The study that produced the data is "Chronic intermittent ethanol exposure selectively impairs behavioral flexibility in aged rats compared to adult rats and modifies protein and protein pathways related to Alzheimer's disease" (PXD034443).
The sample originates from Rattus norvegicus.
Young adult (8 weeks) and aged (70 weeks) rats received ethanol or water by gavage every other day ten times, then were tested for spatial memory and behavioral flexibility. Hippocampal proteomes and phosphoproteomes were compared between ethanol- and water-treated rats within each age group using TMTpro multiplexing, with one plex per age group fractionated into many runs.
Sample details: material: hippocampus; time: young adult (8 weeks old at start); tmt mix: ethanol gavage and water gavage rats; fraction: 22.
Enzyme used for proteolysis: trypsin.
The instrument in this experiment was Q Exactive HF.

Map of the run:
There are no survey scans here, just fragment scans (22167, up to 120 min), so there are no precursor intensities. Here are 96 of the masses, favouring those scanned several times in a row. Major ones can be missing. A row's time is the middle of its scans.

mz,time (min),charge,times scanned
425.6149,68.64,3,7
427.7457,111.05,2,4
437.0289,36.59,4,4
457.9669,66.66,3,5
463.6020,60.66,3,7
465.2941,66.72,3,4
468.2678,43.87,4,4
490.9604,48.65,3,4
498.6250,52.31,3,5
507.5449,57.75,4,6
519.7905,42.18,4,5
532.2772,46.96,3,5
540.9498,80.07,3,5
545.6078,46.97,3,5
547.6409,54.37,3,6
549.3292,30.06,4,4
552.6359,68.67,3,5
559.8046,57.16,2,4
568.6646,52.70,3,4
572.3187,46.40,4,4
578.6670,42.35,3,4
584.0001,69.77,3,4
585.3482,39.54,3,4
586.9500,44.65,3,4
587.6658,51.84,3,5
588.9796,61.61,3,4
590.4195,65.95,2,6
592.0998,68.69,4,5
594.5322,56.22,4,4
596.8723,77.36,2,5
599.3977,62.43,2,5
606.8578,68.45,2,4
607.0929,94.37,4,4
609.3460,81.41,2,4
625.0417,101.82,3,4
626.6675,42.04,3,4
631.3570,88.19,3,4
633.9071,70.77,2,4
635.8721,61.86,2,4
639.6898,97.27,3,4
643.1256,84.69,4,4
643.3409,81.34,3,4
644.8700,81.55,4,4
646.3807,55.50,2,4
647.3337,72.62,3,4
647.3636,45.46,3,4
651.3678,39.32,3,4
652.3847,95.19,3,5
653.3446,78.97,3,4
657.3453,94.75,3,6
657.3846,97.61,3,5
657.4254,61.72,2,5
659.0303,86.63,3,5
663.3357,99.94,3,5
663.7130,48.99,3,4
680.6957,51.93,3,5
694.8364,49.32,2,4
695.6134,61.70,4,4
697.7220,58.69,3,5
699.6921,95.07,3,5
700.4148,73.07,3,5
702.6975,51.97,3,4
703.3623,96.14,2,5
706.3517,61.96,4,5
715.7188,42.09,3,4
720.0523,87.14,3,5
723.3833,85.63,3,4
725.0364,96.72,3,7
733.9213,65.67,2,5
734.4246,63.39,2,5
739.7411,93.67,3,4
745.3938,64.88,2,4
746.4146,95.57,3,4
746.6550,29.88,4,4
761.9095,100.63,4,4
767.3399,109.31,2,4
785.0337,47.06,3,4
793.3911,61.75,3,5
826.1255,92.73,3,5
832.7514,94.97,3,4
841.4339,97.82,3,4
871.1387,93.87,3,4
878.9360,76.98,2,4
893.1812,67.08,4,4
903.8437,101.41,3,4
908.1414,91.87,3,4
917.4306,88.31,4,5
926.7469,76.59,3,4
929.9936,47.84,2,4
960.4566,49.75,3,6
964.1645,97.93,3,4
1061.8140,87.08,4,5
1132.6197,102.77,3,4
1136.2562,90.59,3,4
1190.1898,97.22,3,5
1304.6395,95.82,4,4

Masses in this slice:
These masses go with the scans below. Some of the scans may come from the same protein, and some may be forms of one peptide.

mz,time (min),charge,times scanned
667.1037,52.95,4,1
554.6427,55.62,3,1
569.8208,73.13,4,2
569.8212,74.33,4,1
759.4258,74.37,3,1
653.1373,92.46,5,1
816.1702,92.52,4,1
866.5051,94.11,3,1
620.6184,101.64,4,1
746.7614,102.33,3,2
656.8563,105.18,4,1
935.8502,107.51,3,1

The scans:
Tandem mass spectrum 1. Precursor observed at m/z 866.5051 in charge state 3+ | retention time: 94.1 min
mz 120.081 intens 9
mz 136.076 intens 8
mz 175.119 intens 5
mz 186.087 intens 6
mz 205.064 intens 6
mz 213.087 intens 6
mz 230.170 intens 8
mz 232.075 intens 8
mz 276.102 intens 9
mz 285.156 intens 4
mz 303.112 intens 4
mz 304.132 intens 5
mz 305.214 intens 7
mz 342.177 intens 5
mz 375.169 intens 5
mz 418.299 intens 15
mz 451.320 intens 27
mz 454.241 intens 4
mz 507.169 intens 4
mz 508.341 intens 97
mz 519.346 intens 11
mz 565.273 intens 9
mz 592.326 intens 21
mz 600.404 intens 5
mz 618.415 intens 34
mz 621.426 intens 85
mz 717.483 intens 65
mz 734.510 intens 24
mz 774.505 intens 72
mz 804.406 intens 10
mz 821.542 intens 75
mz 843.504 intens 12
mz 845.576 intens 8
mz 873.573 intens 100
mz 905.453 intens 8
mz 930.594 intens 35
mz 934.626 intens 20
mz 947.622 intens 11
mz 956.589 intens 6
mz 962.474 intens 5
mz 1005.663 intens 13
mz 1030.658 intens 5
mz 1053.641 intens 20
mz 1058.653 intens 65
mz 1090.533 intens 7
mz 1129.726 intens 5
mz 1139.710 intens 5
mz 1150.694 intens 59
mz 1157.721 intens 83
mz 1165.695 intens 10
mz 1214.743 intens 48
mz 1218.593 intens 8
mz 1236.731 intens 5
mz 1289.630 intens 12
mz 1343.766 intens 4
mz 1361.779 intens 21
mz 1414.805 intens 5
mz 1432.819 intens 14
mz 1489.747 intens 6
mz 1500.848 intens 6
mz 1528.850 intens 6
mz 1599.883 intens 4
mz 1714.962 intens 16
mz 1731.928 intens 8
Top hit: (tmtpro)-ITVVGVGQVGM(ox)AC(cam)AISILGK(tmtpro) (99%)
Ions assigned: y1 (451.320), y2 (508.341), y3 (621.426), y4 (734.510), y5 (821.542), y6 (934.626), y7 (1005.663), y8 (1165.695), y9 (1236.731), b1 (418.299), b2 (519.346), b3 (618.415), b4 (717.483), b5 (774.505), b6 (873.573), b7 (930.594), b8 (1058.653), b9 (1157.721), b10 (1214.743), b11 (1361.779), b12 (1432.819), b3-H2O (600.404), b9-H2O (1139.710), b11-H2O (1343.766), b12-H2O (1414.805), b13-CH4SO (1528.850), b14-CH4SO (1599.883), a6 (845.576), a8 (1030.658), a9 (1129.726), int. GQ (186.087), int. GM(ox) (205.064), int. AC(cam) (232.075), int. GM(ox)A (276.102), int. VGQ (285.156), int. AC(cam)A (303.112), int. VGM(ox) (304.132), int. GVGQ (342.177), int. VGM(ox)A (375.169), cleaved tag (305.214)

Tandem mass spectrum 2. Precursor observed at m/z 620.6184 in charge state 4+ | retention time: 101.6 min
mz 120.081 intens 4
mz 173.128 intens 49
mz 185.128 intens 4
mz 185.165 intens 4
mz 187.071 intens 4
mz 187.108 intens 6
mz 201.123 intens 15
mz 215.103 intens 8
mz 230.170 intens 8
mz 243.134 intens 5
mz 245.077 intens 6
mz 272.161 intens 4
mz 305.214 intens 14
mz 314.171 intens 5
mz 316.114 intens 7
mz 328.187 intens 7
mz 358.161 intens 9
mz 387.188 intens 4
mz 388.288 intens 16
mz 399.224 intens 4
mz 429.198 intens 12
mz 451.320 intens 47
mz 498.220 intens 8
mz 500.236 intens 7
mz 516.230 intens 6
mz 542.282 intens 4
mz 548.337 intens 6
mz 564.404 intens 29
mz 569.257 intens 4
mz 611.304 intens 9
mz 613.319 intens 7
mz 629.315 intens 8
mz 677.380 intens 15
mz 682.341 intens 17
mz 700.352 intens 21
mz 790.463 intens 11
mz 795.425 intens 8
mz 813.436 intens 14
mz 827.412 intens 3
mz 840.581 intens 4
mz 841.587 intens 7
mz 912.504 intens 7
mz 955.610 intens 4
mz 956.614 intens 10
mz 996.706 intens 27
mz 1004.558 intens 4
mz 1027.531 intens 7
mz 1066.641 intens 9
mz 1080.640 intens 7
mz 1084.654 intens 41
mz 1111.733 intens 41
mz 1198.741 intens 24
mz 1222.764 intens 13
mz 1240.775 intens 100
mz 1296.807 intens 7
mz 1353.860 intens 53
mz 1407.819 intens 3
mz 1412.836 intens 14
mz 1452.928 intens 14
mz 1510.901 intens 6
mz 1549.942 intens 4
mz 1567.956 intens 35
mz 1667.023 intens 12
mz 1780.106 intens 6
Top hit: SLADELALVDVLEDK(tmtpro)LK(tmtpro) (99%)
Ions assigned: y1 (451.320), y2 (564.404), y3 (996.706), y4 (1111.733), y5 (1240.775), y6 (1353.860), y7 (1452.928), y8 (1567.956), y9 (1667.023), y10 (1780.106), b2 (201.123), b3 (272.161), b4 (387.188), b5 (516.230), b6 (629.315), b7 (700.352), b8 (813.436), b9 (912.504), b10 (1027.531), y5-H2O (1222.764), y8-H2O (1549.942), b5-H2O (498.220), b6-H2O (611.304), b7-H2O (682.341), b8-H2O (795.425), a2 (173.128), int. LA (185.128), int. AD (187.071), int. VD-CO (187.108), int. VD (215.103), int. EL (243.134), int. DE (245.077), int. ELA (314.171), int. ADE (316.114), int. LVD (328.187), int. DEL (358.161), int. ALVD (399.224), int. LADE (429.198), int. DK(tmtpro) (548.337), int. EDK(tmtpro) (677.380), int. LEDK(tmtpro) (790.463), cleaved tag (305.214)

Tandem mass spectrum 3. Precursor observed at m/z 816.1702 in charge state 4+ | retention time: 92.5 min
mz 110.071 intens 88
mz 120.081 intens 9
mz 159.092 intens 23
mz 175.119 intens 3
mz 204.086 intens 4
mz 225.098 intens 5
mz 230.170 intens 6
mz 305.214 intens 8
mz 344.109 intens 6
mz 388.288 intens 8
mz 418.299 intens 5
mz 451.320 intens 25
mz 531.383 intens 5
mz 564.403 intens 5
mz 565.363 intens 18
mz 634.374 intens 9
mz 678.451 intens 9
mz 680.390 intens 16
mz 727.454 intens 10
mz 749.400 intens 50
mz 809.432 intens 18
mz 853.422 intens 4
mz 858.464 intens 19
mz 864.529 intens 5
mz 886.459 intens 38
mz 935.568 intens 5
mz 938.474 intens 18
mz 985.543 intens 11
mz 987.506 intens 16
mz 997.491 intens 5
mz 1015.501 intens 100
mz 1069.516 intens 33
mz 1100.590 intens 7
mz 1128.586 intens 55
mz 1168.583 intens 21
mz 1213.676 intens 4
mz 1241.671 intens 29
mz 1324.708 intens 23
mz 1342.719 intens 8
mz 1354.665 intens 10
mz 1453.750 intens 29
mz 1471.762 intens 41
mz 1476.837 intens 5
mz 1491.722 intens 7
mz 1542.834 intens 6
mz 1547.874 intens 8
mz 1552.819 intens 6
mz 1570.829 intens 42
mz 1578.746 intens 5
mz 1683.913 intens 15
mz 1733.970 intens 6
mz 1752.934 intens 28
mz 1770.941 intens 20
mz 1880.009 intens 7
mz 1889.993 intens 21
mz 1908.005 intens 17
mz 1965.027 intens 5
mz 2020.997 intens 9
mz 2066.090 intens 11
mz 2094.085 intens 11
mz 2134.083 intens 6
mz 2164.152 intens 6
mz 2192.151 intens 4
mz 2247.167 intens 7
Top hit: (tmtpro)-TVEDHELLTEVLSHWVMEEDNK(tmtpro) (99%)
Ions assigned: y1 (451.320), y2 (565.363), y3 (680.390), y4 (809.432), y5 (938.474), y6 (1069.516), y7 (1168.583), y8 (1354.665), y9 (1491.722), y10 (1578.746), y14 (2020.997), y15 (2134.083), y16 (2247.167), b3 (634.374), b4 (749.400), b5 (886.459), b6 (1015.501), b7 (1128.586), b8 (1241.671), b9 (1342.719), b10 (1471.762), b11 (1570.829), b12 (1683.913), b13 (1770.941), b14 (1908.005), b15 (2094.085), b6-H2O (997.491), b9-H2O (1324.708), b10-H2O (1453.750), b11-H2O (1552.819), b13-H2O (1752.934), b14-H2O (1889.993), a5 (858.464), a6 (987.506), a7 (1100.590), a8 (1213.676), a11 (1542.834), a14 (1880.009), a15 (2066.090), int. SH (225.098), immonium H (110.071), immonium W (159.092), cleaved tag (305.214)

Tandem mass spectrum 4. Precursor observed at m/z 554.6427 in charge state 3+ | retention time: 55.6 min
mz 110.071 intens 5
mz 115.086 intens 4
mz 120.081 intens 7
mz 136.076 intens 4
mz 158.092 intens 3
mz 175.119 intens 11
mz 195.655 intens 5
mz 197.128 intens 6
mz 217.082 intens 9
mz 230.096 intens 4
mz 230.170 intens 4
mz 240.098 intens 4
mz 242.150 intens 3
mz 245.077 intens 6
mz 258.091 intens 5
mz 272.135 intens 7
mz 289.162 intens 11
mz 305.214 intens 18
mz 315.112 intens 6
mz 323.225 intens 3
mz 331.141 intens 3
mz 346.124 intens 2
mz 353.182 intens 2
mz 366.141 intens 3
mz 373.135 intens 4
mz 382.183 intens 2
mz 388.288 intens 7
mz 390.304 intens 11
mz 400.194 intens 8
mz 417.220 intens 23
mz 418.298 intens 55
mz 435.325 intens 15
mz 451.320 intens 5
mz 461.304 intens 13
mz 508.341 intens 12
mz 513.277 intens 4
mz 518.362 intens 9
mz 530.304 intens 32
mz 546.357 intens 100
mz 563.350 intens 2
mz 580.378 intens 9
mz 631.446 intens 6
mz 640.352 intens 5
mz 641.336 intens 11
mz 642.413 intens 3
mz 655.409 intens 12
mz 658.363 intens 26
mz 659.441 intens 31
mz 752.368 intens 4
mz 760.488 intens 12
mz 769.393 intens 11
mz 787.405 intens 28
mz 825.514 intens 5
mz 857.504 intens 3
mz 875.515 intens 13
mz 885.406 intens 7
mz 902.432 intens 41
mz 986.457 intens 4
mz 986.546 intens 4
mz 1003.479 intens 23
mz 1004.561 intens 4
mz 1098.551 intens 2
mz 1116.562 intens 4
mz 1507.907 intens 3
Top hit: (tmtpro)-LQLTDEQLQNR (99%)
Ions assigned: y1 (175.119), y2 (289.162), y3 (417.220), y4 (530.304), y5 (658.363), y6 (787.405), y7 (902.432), y8 (1003.479), y9 (1116.562), b1 (418.298), b2 (546.357), b3 (659.441), b4 (760.488), b5 (875.515), b6 (1004.561), y1-NH3 (158.092), y2-NH3 (272.135), y3-NH3 (400.194), y4-NH3 (513.277), y5-NH3 (641.336), y6-H2O (769.393), y7-NH3 (885.406), y8-NH3 (986.457), y9-H2O (1098.551), b3-NH3 (642.413), b5-H2O (857.504), b6-H2O (986.546), a1 (390.304), a2 (518.362), a3 (631.446), int. TD (217.082), int. QL (242.150), int. DE (245.077), int. TDE (346.124), int. DEQ (373.135), cleaved tag (305.214)

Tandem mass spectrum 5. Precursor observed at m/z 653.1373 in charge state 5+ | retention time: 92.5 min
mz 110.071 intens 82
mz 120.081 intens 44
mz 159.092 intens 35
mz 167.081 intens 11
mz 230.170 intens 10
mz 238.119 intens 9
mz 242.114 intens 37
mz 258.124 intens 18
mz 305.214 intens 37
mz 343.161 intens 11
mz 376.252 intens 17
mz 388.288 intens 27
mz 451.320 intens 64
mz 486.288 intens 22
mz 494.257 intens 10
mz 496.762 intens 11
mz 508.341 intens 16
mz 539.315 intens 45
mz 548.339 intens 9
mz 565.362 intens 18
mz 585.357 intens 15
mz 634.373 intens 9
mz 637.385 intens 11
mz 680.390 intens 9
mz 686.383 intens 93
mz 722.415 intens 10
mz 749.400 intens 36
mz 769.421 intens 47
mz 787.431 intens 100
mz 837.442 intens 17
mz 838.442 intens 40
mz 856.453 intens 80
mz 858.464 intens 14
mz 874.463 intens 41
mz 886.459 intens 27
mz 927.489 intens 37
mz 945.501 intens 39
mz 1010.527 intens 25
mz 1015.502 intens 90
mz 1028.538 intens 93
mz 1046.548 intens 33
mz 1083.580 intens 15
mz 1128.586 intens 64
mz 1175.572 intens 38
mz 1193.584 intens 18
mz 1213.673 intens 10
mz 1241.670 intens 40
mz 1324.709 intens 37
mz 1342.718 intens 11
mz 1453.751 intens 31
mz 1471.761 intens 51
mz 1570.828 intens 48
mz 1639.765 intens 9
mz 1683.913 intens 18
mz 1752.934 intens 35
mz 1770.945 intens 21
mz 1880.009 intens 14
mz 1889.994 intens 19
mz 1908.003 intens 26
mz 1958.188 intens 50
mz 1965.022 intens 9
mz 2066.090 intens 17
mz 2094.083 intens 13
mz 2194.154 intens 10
Same neutral mass as scan 3, at another charge and at about the same time. Recurring here: that scan's b11, b12, b13, b14, b15, y1, y2 and y3.
Top hit: (tmtpro)-TVEDHELLTEVLSHWVMEEDNK(tmtpro) (99%)
Ions assigned: y1 (451.320), y2 (565.362), y3 (680.390), b3 (634.373), b4 (749.400), b5 (886.459), b6 (1015.502), b7 (1128.586), b8 (1241.670), b9 (1342.718), b10 (1471.761), b11 (1570.828), b12 (1683.913), b13 (1770.945), b14 (1908.003), b15 (2094.083), y2-NH3 (548.339), b9-H2O (1324.709), b10-H2O (1453.751), b13-H2O (1752.934), b14-H2O (1889.994), b14-H2O 2+ (945.501), a5 (858.464), a8 (1213.673), a14 (1880.009), a15 (2066.090), immonium H (110.071), immonium W (159.092), cleaved tag (305.214)

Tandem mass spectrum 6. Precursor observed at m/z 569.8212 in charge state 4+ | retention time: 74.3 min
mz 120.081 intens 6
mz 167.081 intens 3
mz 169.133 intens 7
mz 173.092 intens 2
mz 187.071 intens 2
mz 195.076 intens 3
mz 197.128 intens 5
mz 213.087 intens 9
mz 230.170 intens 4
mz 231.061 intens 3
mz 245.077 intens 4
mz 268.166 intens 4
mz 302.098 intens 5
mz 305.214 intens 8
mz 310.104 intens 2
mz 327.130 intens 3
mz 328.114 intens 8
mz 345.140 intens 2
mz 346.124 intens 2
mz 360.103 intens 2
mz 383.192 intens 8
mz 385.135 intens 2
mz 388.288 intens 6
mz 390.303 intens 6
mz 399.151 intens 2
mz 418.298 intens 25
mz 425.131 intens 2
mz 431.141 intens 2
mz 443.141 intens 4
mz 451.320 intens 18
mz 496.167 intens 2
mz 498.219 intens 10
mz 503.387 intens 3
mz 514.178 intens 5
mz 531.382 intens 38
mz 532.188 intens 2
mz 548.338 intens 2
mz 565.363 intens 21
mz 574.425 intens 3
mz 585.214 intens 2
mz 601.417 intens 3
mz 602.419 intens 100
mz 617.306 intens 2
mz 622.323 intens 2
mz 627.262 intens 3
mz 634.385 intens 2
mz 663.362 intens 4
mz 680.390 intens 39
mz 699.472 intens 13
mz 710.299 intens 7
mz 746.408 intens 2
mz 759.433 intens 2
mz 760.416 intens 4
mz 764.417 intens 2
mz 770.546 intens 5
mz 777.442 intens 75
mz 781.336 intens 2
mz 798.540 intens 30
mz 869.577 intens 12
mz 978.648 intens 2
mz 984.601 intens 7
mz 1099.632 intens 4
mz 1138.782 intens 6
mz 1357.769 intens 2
Top hit: (tmtpro)-LIAPVADDETAVPN(deam)NK(tmtpro) (98%)
Ions assigned: y1 (451.320), y2 (565.363), y3 (680.390), y4 (777.442), b1 (418.298), b2 (531.382), b3 (602.419), b4 (699.472), b5 (798.540), b6 (869.577), b7 (984.601), b8 (1099.632), y2-NH3 (548.338), y3-NH3 (663.362), y4-H2O (759.433), y4-NH3 (760.416), a1 (390.303), a2 (503.387), a3 (574.425), a5 (770.546), int. PV-CO (169.133), int. TA (173.092), int. AD (187.071), int. PV (197.128), int. PN(deam) (213.087), int. DD (231.061), int. DE (245.077), int. APV (268.166), int. ADD (302.098), int. PN(deam)N (327.130), int. DET-H2O (328.114), int. DET (346.124), int. DDE (360.103), int. PVAD (383.192), int. ADDE (431.141), int. PVADD (498.219), int. PVADDE (627.262), cleaved tag (305.214)

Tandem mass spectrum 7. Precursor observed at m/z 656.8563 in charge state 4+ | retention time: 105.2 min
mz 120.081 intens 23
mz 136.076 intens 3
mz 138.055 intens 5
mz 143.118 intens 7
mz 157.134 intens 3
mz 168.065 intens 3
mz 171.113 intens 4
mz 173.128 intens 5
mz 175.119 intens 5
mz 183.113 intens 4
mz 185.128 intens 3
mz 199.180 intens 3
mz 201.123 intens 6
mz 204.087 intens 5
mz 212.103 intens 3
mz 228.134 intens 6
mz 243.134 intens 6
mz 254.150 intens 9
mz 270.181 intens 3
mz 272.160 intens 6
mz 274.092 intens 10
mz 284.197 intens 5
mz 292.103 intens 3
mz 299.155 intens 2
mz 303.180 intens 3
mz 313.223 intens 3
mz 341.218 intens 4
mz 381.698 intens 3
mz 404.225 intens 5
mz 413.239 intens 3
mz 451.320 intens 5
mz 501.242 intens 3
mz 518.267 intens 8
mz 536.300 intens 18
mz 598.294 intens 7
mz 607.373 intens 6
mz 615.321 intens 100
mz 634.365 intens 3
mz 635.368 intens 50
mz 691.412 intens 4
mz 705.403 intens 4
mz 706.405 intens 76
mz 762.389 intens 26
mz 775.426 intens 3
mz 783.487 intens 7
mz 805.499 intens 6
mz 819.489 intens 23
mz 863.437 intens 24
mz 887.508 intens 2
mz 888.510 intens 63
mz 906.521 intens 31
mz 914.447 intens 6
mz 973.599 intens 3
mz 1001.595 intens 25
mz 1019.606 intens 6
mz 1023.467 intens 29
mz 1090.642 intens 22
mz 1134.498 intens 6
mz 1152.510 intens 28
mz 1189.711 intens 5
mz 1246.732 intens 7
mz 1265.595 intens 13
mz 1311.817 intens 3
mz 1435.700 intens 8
Top hit: (tmtpro)-SSGVALSIAVGLLEC(cam)TFPNTGAR (99%)
Ions assigned: y1 (175.119), y3 (303.180), y4 (404.225), y5 (518.267), y6 (615.321), y7 (762.389), y7 2+ (381.698), y8 (863.437), y9 (1023.467), y10 (1152.510), y11 (1265.595), y13 (1435.700), b3 (536.300), b4 (635.368), b5 (706.405), b6 (819.489), b7 (906.521), b8 (1019.606), b9 (1090.642), b10 (1189.711), b11 (1246.732), y5-NH3 (501.242), y6-NH3 (598.294), y6-H2O 2+ (299.155), y10-H2O (1134.498), b7-H2O (888.510), b8-H2O (1001.595), a4 (607.373), int. VA-CO (143.118), int. AL-CO (157.134), int. VA (171.113), int. LS-CO (173.128), int. LS-H2O (183.113), int. AL (185.128), int. LS (201.123), int. PN (212.103), int. GVA (228.134), int. LE (243.134), int. ALS-H2O (254.150), int. VGL (270.181), int. ALS (272.160), int. VAL (284.197), int. GVAL (341.218), int. GLLE (413.239), immonium F (120.081)

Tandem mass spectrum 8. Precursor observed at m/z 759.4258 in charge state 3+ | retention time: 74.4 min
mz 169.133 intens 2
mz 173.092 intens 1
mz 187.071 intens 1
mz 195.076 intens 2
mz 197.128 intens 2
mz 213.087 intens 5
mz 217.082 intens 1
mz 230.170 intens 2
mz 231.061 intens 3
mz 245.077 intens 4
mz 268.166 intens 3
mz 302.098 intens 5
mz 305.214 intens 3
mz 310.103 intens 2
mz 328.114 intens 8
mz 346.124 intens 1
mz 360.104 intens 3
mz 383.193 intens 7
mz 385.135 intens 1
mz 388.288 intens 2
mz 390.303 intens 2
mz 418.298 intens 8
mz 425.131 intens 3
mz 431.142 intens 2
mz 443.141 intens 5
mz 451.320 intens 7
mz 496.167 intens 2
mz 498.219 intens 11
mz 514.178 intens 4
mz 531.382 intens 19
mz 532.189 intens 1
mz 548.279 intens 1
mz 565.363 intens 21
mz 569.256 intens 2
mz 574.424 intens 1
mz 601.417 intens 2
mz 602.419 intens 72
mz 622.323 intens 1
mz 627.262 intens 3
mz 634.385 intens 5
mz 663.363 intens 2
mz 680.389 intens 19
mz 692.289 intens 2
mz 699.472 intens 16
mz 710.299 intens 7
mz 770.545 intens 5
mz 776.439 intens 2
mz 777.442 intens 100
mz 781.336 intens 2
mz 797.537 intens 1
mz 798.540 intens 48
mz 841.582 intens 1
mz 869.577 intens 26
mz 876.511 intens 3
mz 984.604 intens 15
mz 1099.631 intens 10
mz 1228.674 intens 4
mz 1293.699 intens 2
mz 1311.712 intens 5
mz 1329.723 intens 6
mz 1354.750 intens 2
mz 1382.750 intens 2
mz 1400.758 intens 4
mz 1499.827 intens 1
The same neutral mass as scan 6, in a different charge state and at about the same time. Shared peaks include scan 6's b5, b6, b7, b8, y1, y2, y3 and y4.
Top hit: (tmtpro)-LIAPVADDETAVPN(deam)NK(tmtpro) (99%)
Ions assigned: y1 (451.320), y2 (565.363), y3 (680.389), y4 (777.442), y5 (876.511), b1 (418.298), b2 (531.382), b3 (602.419), b4 (699.472), b5 (798.540), b6 (869.577), b7 (984.604), b8 (1099.631), b9 (1228.674), b10 (1329.723), b11 (1400.758), b12 (1499.827), y3-NH3 (663.363), b10-H2O (1311.712), b11-H2O (1382.750), a1 (390.303), a3 (574.424), a5 (770.545), a6 (841.582), int. PV-CO (169.133), int. TA (173.092), int. AD (187.071), int. PV (197.128), int. PN(deam) (213.087), int. DE-CO (217.082), int. DD (231.061), int. DE (245.077), int. APV (268.166), int. ADD (302.098), int. DET-H2O (328.114), int. DET (346.124), int. DDE (360.104), int. PVAD (383.193), int. ADDE (431.142), int. PVADD (498.219), int. PVADDE (627.262), cleaved tag (305.214)

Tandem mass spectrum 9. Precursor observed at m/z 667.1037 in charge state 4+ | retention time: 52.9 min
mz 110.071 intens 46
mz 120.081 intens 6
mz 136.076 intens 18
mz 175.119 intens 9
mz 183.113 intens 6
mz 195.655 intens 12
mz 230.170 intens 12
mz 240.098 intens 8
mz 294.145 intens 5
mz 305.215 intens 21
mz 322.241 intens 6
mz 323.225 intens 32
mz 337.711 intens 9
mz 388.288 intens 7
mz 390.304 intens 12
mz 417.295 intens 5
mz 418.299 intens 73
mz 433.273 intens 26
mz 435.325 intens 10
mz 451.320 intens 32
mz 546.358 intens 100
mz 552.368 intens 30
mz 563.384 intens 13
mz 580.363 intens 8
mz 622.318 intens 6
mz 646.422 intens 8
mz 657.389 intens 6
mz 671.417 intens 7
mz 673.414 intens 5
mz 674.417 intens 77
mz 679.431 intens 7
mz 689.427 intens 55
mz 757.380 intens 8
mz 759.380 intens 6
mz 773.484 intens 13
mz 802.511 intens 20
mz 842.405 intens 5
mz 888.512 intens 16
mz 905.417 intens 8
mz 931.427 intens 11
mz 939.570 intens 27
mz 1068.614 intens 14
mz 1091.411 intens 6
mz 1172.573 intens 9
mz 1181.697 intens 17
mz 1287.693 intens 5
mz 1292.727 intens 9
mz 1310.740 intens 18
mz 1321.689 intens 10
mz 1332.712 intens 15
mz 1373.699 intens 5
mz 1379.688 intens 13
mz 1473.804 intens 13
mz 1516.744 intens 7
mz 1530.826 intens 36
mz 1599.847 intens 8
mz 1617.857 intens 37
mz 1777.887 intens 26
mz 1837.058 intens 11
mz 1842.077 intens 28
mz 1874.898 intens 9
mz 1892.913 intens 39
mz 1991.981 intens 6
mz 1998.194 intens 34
Top hit: (tmtpro)-IQQVDC(cam)SGYELEHLHTK(tmtpro) (99%)
Ions assigned: y1 (451.320), y2 (552.368), y3 (689.427), y4 (802.511), y5 (939.570), y6 (1068.614), y7 (1181.697), y8 (1310.740), y9 (1473.804), y10 (1530.826), y11 (1617.857), y12 (1777.887), y13 (1892.913), y14 (1991.981), b1 (418.299), b2 (546.358), b3 (674.417), b4 (773.484), b5 (888.512), y3-H2O (671.417), y8-H2O (1292.727), y11-H2O (1599.847), y13-H2O (1874.898), b3-NH3 (657.389), a1 (390.304), a3 (646.422), immonium H (110.071), immonium Y (136.076), cleaved tag (305.215)

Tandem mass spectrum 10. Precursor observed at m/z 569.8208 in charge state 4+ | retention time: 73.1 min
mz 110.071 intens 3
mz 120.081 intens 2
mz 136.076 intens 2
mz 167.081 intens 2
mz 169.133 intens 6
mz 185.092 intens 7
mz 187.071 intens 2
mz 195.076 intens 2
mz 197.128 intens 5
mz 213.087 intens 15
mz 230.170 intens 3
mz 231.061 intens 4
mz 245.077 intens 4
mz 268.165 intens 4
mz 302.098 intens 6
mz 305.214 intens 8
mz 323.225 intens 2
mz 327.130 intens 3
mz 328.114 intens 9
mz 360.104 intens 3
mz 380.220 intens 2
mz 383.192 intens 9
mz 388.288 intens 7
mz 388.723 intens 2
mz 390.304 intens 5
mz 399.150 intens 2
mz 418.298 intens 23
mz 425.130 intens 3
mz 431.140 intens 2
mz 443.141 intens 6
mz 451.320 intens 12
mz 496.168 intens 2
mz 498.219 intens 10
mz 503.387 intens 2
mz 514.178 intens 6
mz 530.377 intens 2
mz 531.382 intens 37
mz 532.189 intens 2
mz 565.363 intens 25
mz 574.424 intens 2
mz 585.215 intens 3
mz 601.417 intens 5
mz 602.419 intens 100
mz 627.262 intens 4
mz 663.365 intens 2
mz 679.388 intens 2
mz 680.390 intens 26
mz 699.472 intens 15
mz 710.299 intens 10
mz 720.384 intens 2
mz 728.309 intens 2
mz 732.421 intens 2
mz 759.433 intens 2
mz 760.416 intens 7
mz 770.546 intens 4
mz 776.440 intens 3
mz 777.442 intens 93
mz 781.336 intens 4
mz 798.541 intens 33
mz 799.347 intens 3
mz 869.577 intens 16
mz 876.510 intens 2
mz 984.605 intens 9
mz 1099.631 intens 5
The same neutral mass as scan 8, at another charge. Shared peaks include scan 8's b6, b7, b8, y1, y2, y3, y4 and y5.
Top hit: (tmtpro)-LIAPVADDETAVPN(deam)NK(tmtpro) (95%)
Ions assigned: y1 (451.320), y2 (565.363), y3 (680.390), y4 (777.442), y5 (876.510), b1 (418.298), b2 (531.382), b3 (602.419), b4 (699.472), b5 (798.541), b6 (869.577), b7 (984.605), b8 (1099.631), y3-NH3 (663.365), y4-H2O (759.433), y4-NH3 (760.416), a1 (390.304), a2 (503.387), a3 (574.424), a5 (770.546), int. PV-CO (169.133), int. PN(deam)-CO (185.092), int. AD (187.071), int. PV (197.128), int. PN(deam) (213.087), int. DD (231.061), int. DE (245.077), int. APV (268.165), int. ADD (302.098), int. PN(deam)N (327.130), int. DDE (360.104), int. PVAD (383.192), int. ADDE (431.140), int. PVADD (498.219), int. PVADDE (627.262), cleaved tag (305.214)

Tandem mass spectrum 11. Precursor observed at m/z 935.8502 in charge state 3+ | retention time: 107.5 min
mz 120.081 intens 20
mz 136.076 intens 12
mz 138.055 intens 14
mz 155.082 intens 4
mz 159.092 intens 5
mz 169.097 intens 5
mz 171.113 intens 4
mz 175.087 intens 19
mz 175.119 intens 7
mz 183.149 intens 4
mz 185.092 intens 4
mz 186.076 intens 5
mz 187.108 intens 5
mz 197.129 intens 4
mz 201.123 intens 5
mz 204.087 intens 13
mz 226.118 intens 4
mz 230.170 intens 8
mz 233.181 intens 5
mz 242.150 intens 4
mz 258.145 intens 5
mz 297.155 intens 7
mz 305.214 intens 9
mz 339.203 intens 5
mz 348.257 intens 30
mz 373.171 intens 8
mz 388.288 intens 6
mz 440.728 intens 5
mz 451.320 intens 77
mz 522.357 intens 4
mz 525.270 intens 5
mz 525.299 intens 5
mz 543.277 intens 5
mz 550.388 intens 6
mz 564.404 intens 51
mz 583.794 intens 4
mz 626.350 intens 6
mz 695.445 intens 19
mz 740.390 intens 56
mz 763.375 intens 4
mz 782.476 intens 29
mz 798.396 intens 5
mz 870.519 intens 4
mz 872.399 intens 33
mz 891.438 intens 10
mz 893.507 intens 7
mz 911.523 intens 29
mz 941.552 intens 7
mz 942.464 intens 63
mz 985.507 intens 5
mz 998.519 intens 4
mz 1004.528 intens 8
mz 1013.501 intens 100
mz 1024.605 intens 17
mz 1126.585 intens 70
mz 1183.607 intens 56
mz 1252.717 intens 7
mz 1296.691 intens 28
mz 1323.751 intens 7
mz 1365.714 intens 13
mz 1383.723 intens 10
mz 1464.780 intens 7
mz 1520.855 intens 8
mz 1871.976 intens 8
Top hit: (tmtpro)-GYTNW(ox)AIGLSVADLIESMLK(tmtpro) (90%)
Ions assigned: y1 (451.320), y2 (564.404), y3 (695.445), y4 (782.476), y5 (911.523), y6 (1024.605), y8 (1252.717), y9 (1323.751), b2 (525.299), b3 (626.350), b4 (740.390), b5 (942.464), b6 (1013.501), b7 (1126.585), b8 (1183.607), b9 (1296.691), b10 (1383.723), y5-H2O (893.507), b10-H2O (1365.714), b11-H2O (1464.780), a6 (985.507), int. SV-H2O (169.097), int. IG (171.113), int. SV (187.108), int. LS (201.123), int. AIG (242.150), int. GLS (258.145), int. SVAD (373.171), immonium Y (136.076), immonium W (159.092), cleaved tag (305.214)

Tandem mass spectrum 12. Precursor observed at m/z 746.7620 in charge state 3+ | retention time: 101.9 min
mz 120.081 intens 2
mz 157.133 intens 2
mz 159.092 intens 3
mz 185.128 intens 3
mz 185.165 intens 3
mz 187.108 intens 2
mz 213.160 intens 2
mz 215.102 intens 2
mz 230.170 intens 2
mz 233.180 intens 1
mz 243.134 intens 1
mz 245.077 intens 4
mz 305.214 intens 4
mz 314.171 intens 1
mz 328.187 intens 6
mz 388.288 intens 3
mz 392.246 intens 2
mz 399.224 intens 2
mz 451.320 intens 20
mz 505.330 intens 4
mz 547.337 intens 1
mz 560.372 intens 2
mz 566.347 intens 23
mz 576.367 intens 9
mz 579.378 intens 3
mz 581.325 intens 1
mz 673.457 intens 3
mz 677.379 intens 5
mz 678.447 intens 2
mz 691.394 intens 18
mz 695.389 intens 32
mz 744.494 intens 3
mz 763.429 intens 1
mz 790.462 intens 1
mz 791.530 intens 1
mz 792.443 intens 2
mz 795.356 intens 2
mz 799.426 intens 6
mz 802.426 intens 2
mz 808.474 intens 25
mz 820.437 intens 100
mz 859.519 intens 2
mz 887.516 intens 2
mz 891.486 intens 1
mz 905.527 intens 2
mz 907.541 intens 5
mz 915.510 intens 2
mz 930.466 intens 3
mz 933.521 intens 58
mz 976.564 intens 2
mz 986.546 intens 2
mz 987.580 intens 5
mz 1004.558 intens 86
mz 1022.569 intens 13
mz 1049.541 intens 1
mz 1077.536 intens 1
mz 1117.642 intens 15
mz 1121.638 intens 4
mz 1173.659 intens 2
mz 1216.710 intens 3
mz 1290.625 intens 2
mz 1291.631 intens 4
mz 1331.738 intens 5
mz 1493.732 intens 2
Top hit: (tmtpro)-SLADELALVDVLEDK(tmtpro) (99%)
Ions assigned: y1 (451.320), y2 (566.347), y3 (695.389), y4 (808.474), y5 (907.541), y6 (1022.569), y7 (1121.638), b1 (392.246), b2 (505.330), b3 (576.367), b4 (691.394), b5 (820.437), b6 (933.521), b7 (1004.558), b8 (1117.642), b9 (1216.710), b10 (1331.738), y3-H2O (677.379), y4-H2O (790.462), b5-H2O (802.426), b6-H2O (915.510), b7-H2O (986.546), a5 (792.443), a6 (905.527), a7 (976.564), int. LA-CO (157.133), int. LA (185.128), int. LV-CO (185.165), int. VD-CO (187.108), int. LV (213.160), int. VD (215.102), int. EL (243.134), int. DE (245.077), int. ELA (314.171), int. LVD (328.187), int. ALVD (399.224), cleaved tag (305.214)

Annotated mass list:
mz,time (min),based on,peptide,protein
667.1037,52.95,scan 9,(tmtpro)-IQQVDC(cam)SGYELEHLHTK(tmtpro),Nup98
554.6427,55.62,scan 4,(tmtpro)-LQLTDEQLQNR,Vwa8
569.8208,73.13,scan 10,(tmtpro)-LIAPVADDETAVPN(deam)NK(tmtpro),Ldhb
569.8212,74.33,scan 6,(tmtpro)-LIAPVADDETAVPN(deam)NK(tmtpro),Ldhb
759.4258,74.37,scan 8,(tmtpro)-LIAPVADDETAVPN(deam)NK(tmtpro),Ldhb
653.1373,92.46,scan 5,(tmtpro)-TVEDHELLTEVLSHWVMEEDNK(tmtpro),Grb14
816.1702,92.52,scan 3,(tmtpro)-TVEDHELLTEVLSHWVMEEDNK(tmtpro),Grb14
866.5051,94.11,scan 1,(tmtpro)-ITVVGVGQVGM(ox)AC(cam)AISILGK(tmtpro),Ldhb
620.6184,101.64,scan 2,SLADELALVDVLEDK(tmtpro)LK(tmtpro),Ldhb
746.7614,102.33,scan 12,(tmtpro)-SLADELALVDVLEDK(tmtpro),Ldhb
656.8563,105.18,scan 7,(tmtpro)-SSGVALSIAVGLLEC(cam)TFPNTGAR,Sec23a
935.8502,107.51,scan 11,(tmtpro)-GYTNW(ox)AIGLSVADLIESMLK(tmtpro),Ldhb

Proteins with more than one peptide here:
- Scans 1, 2, 6, 8, 10, 11 and 12: 5 peptides of L-lactate dehydrogenase B chain (Ldhb, P42123). These scans cover residues 8-60 and 247-266 of its 334 residues.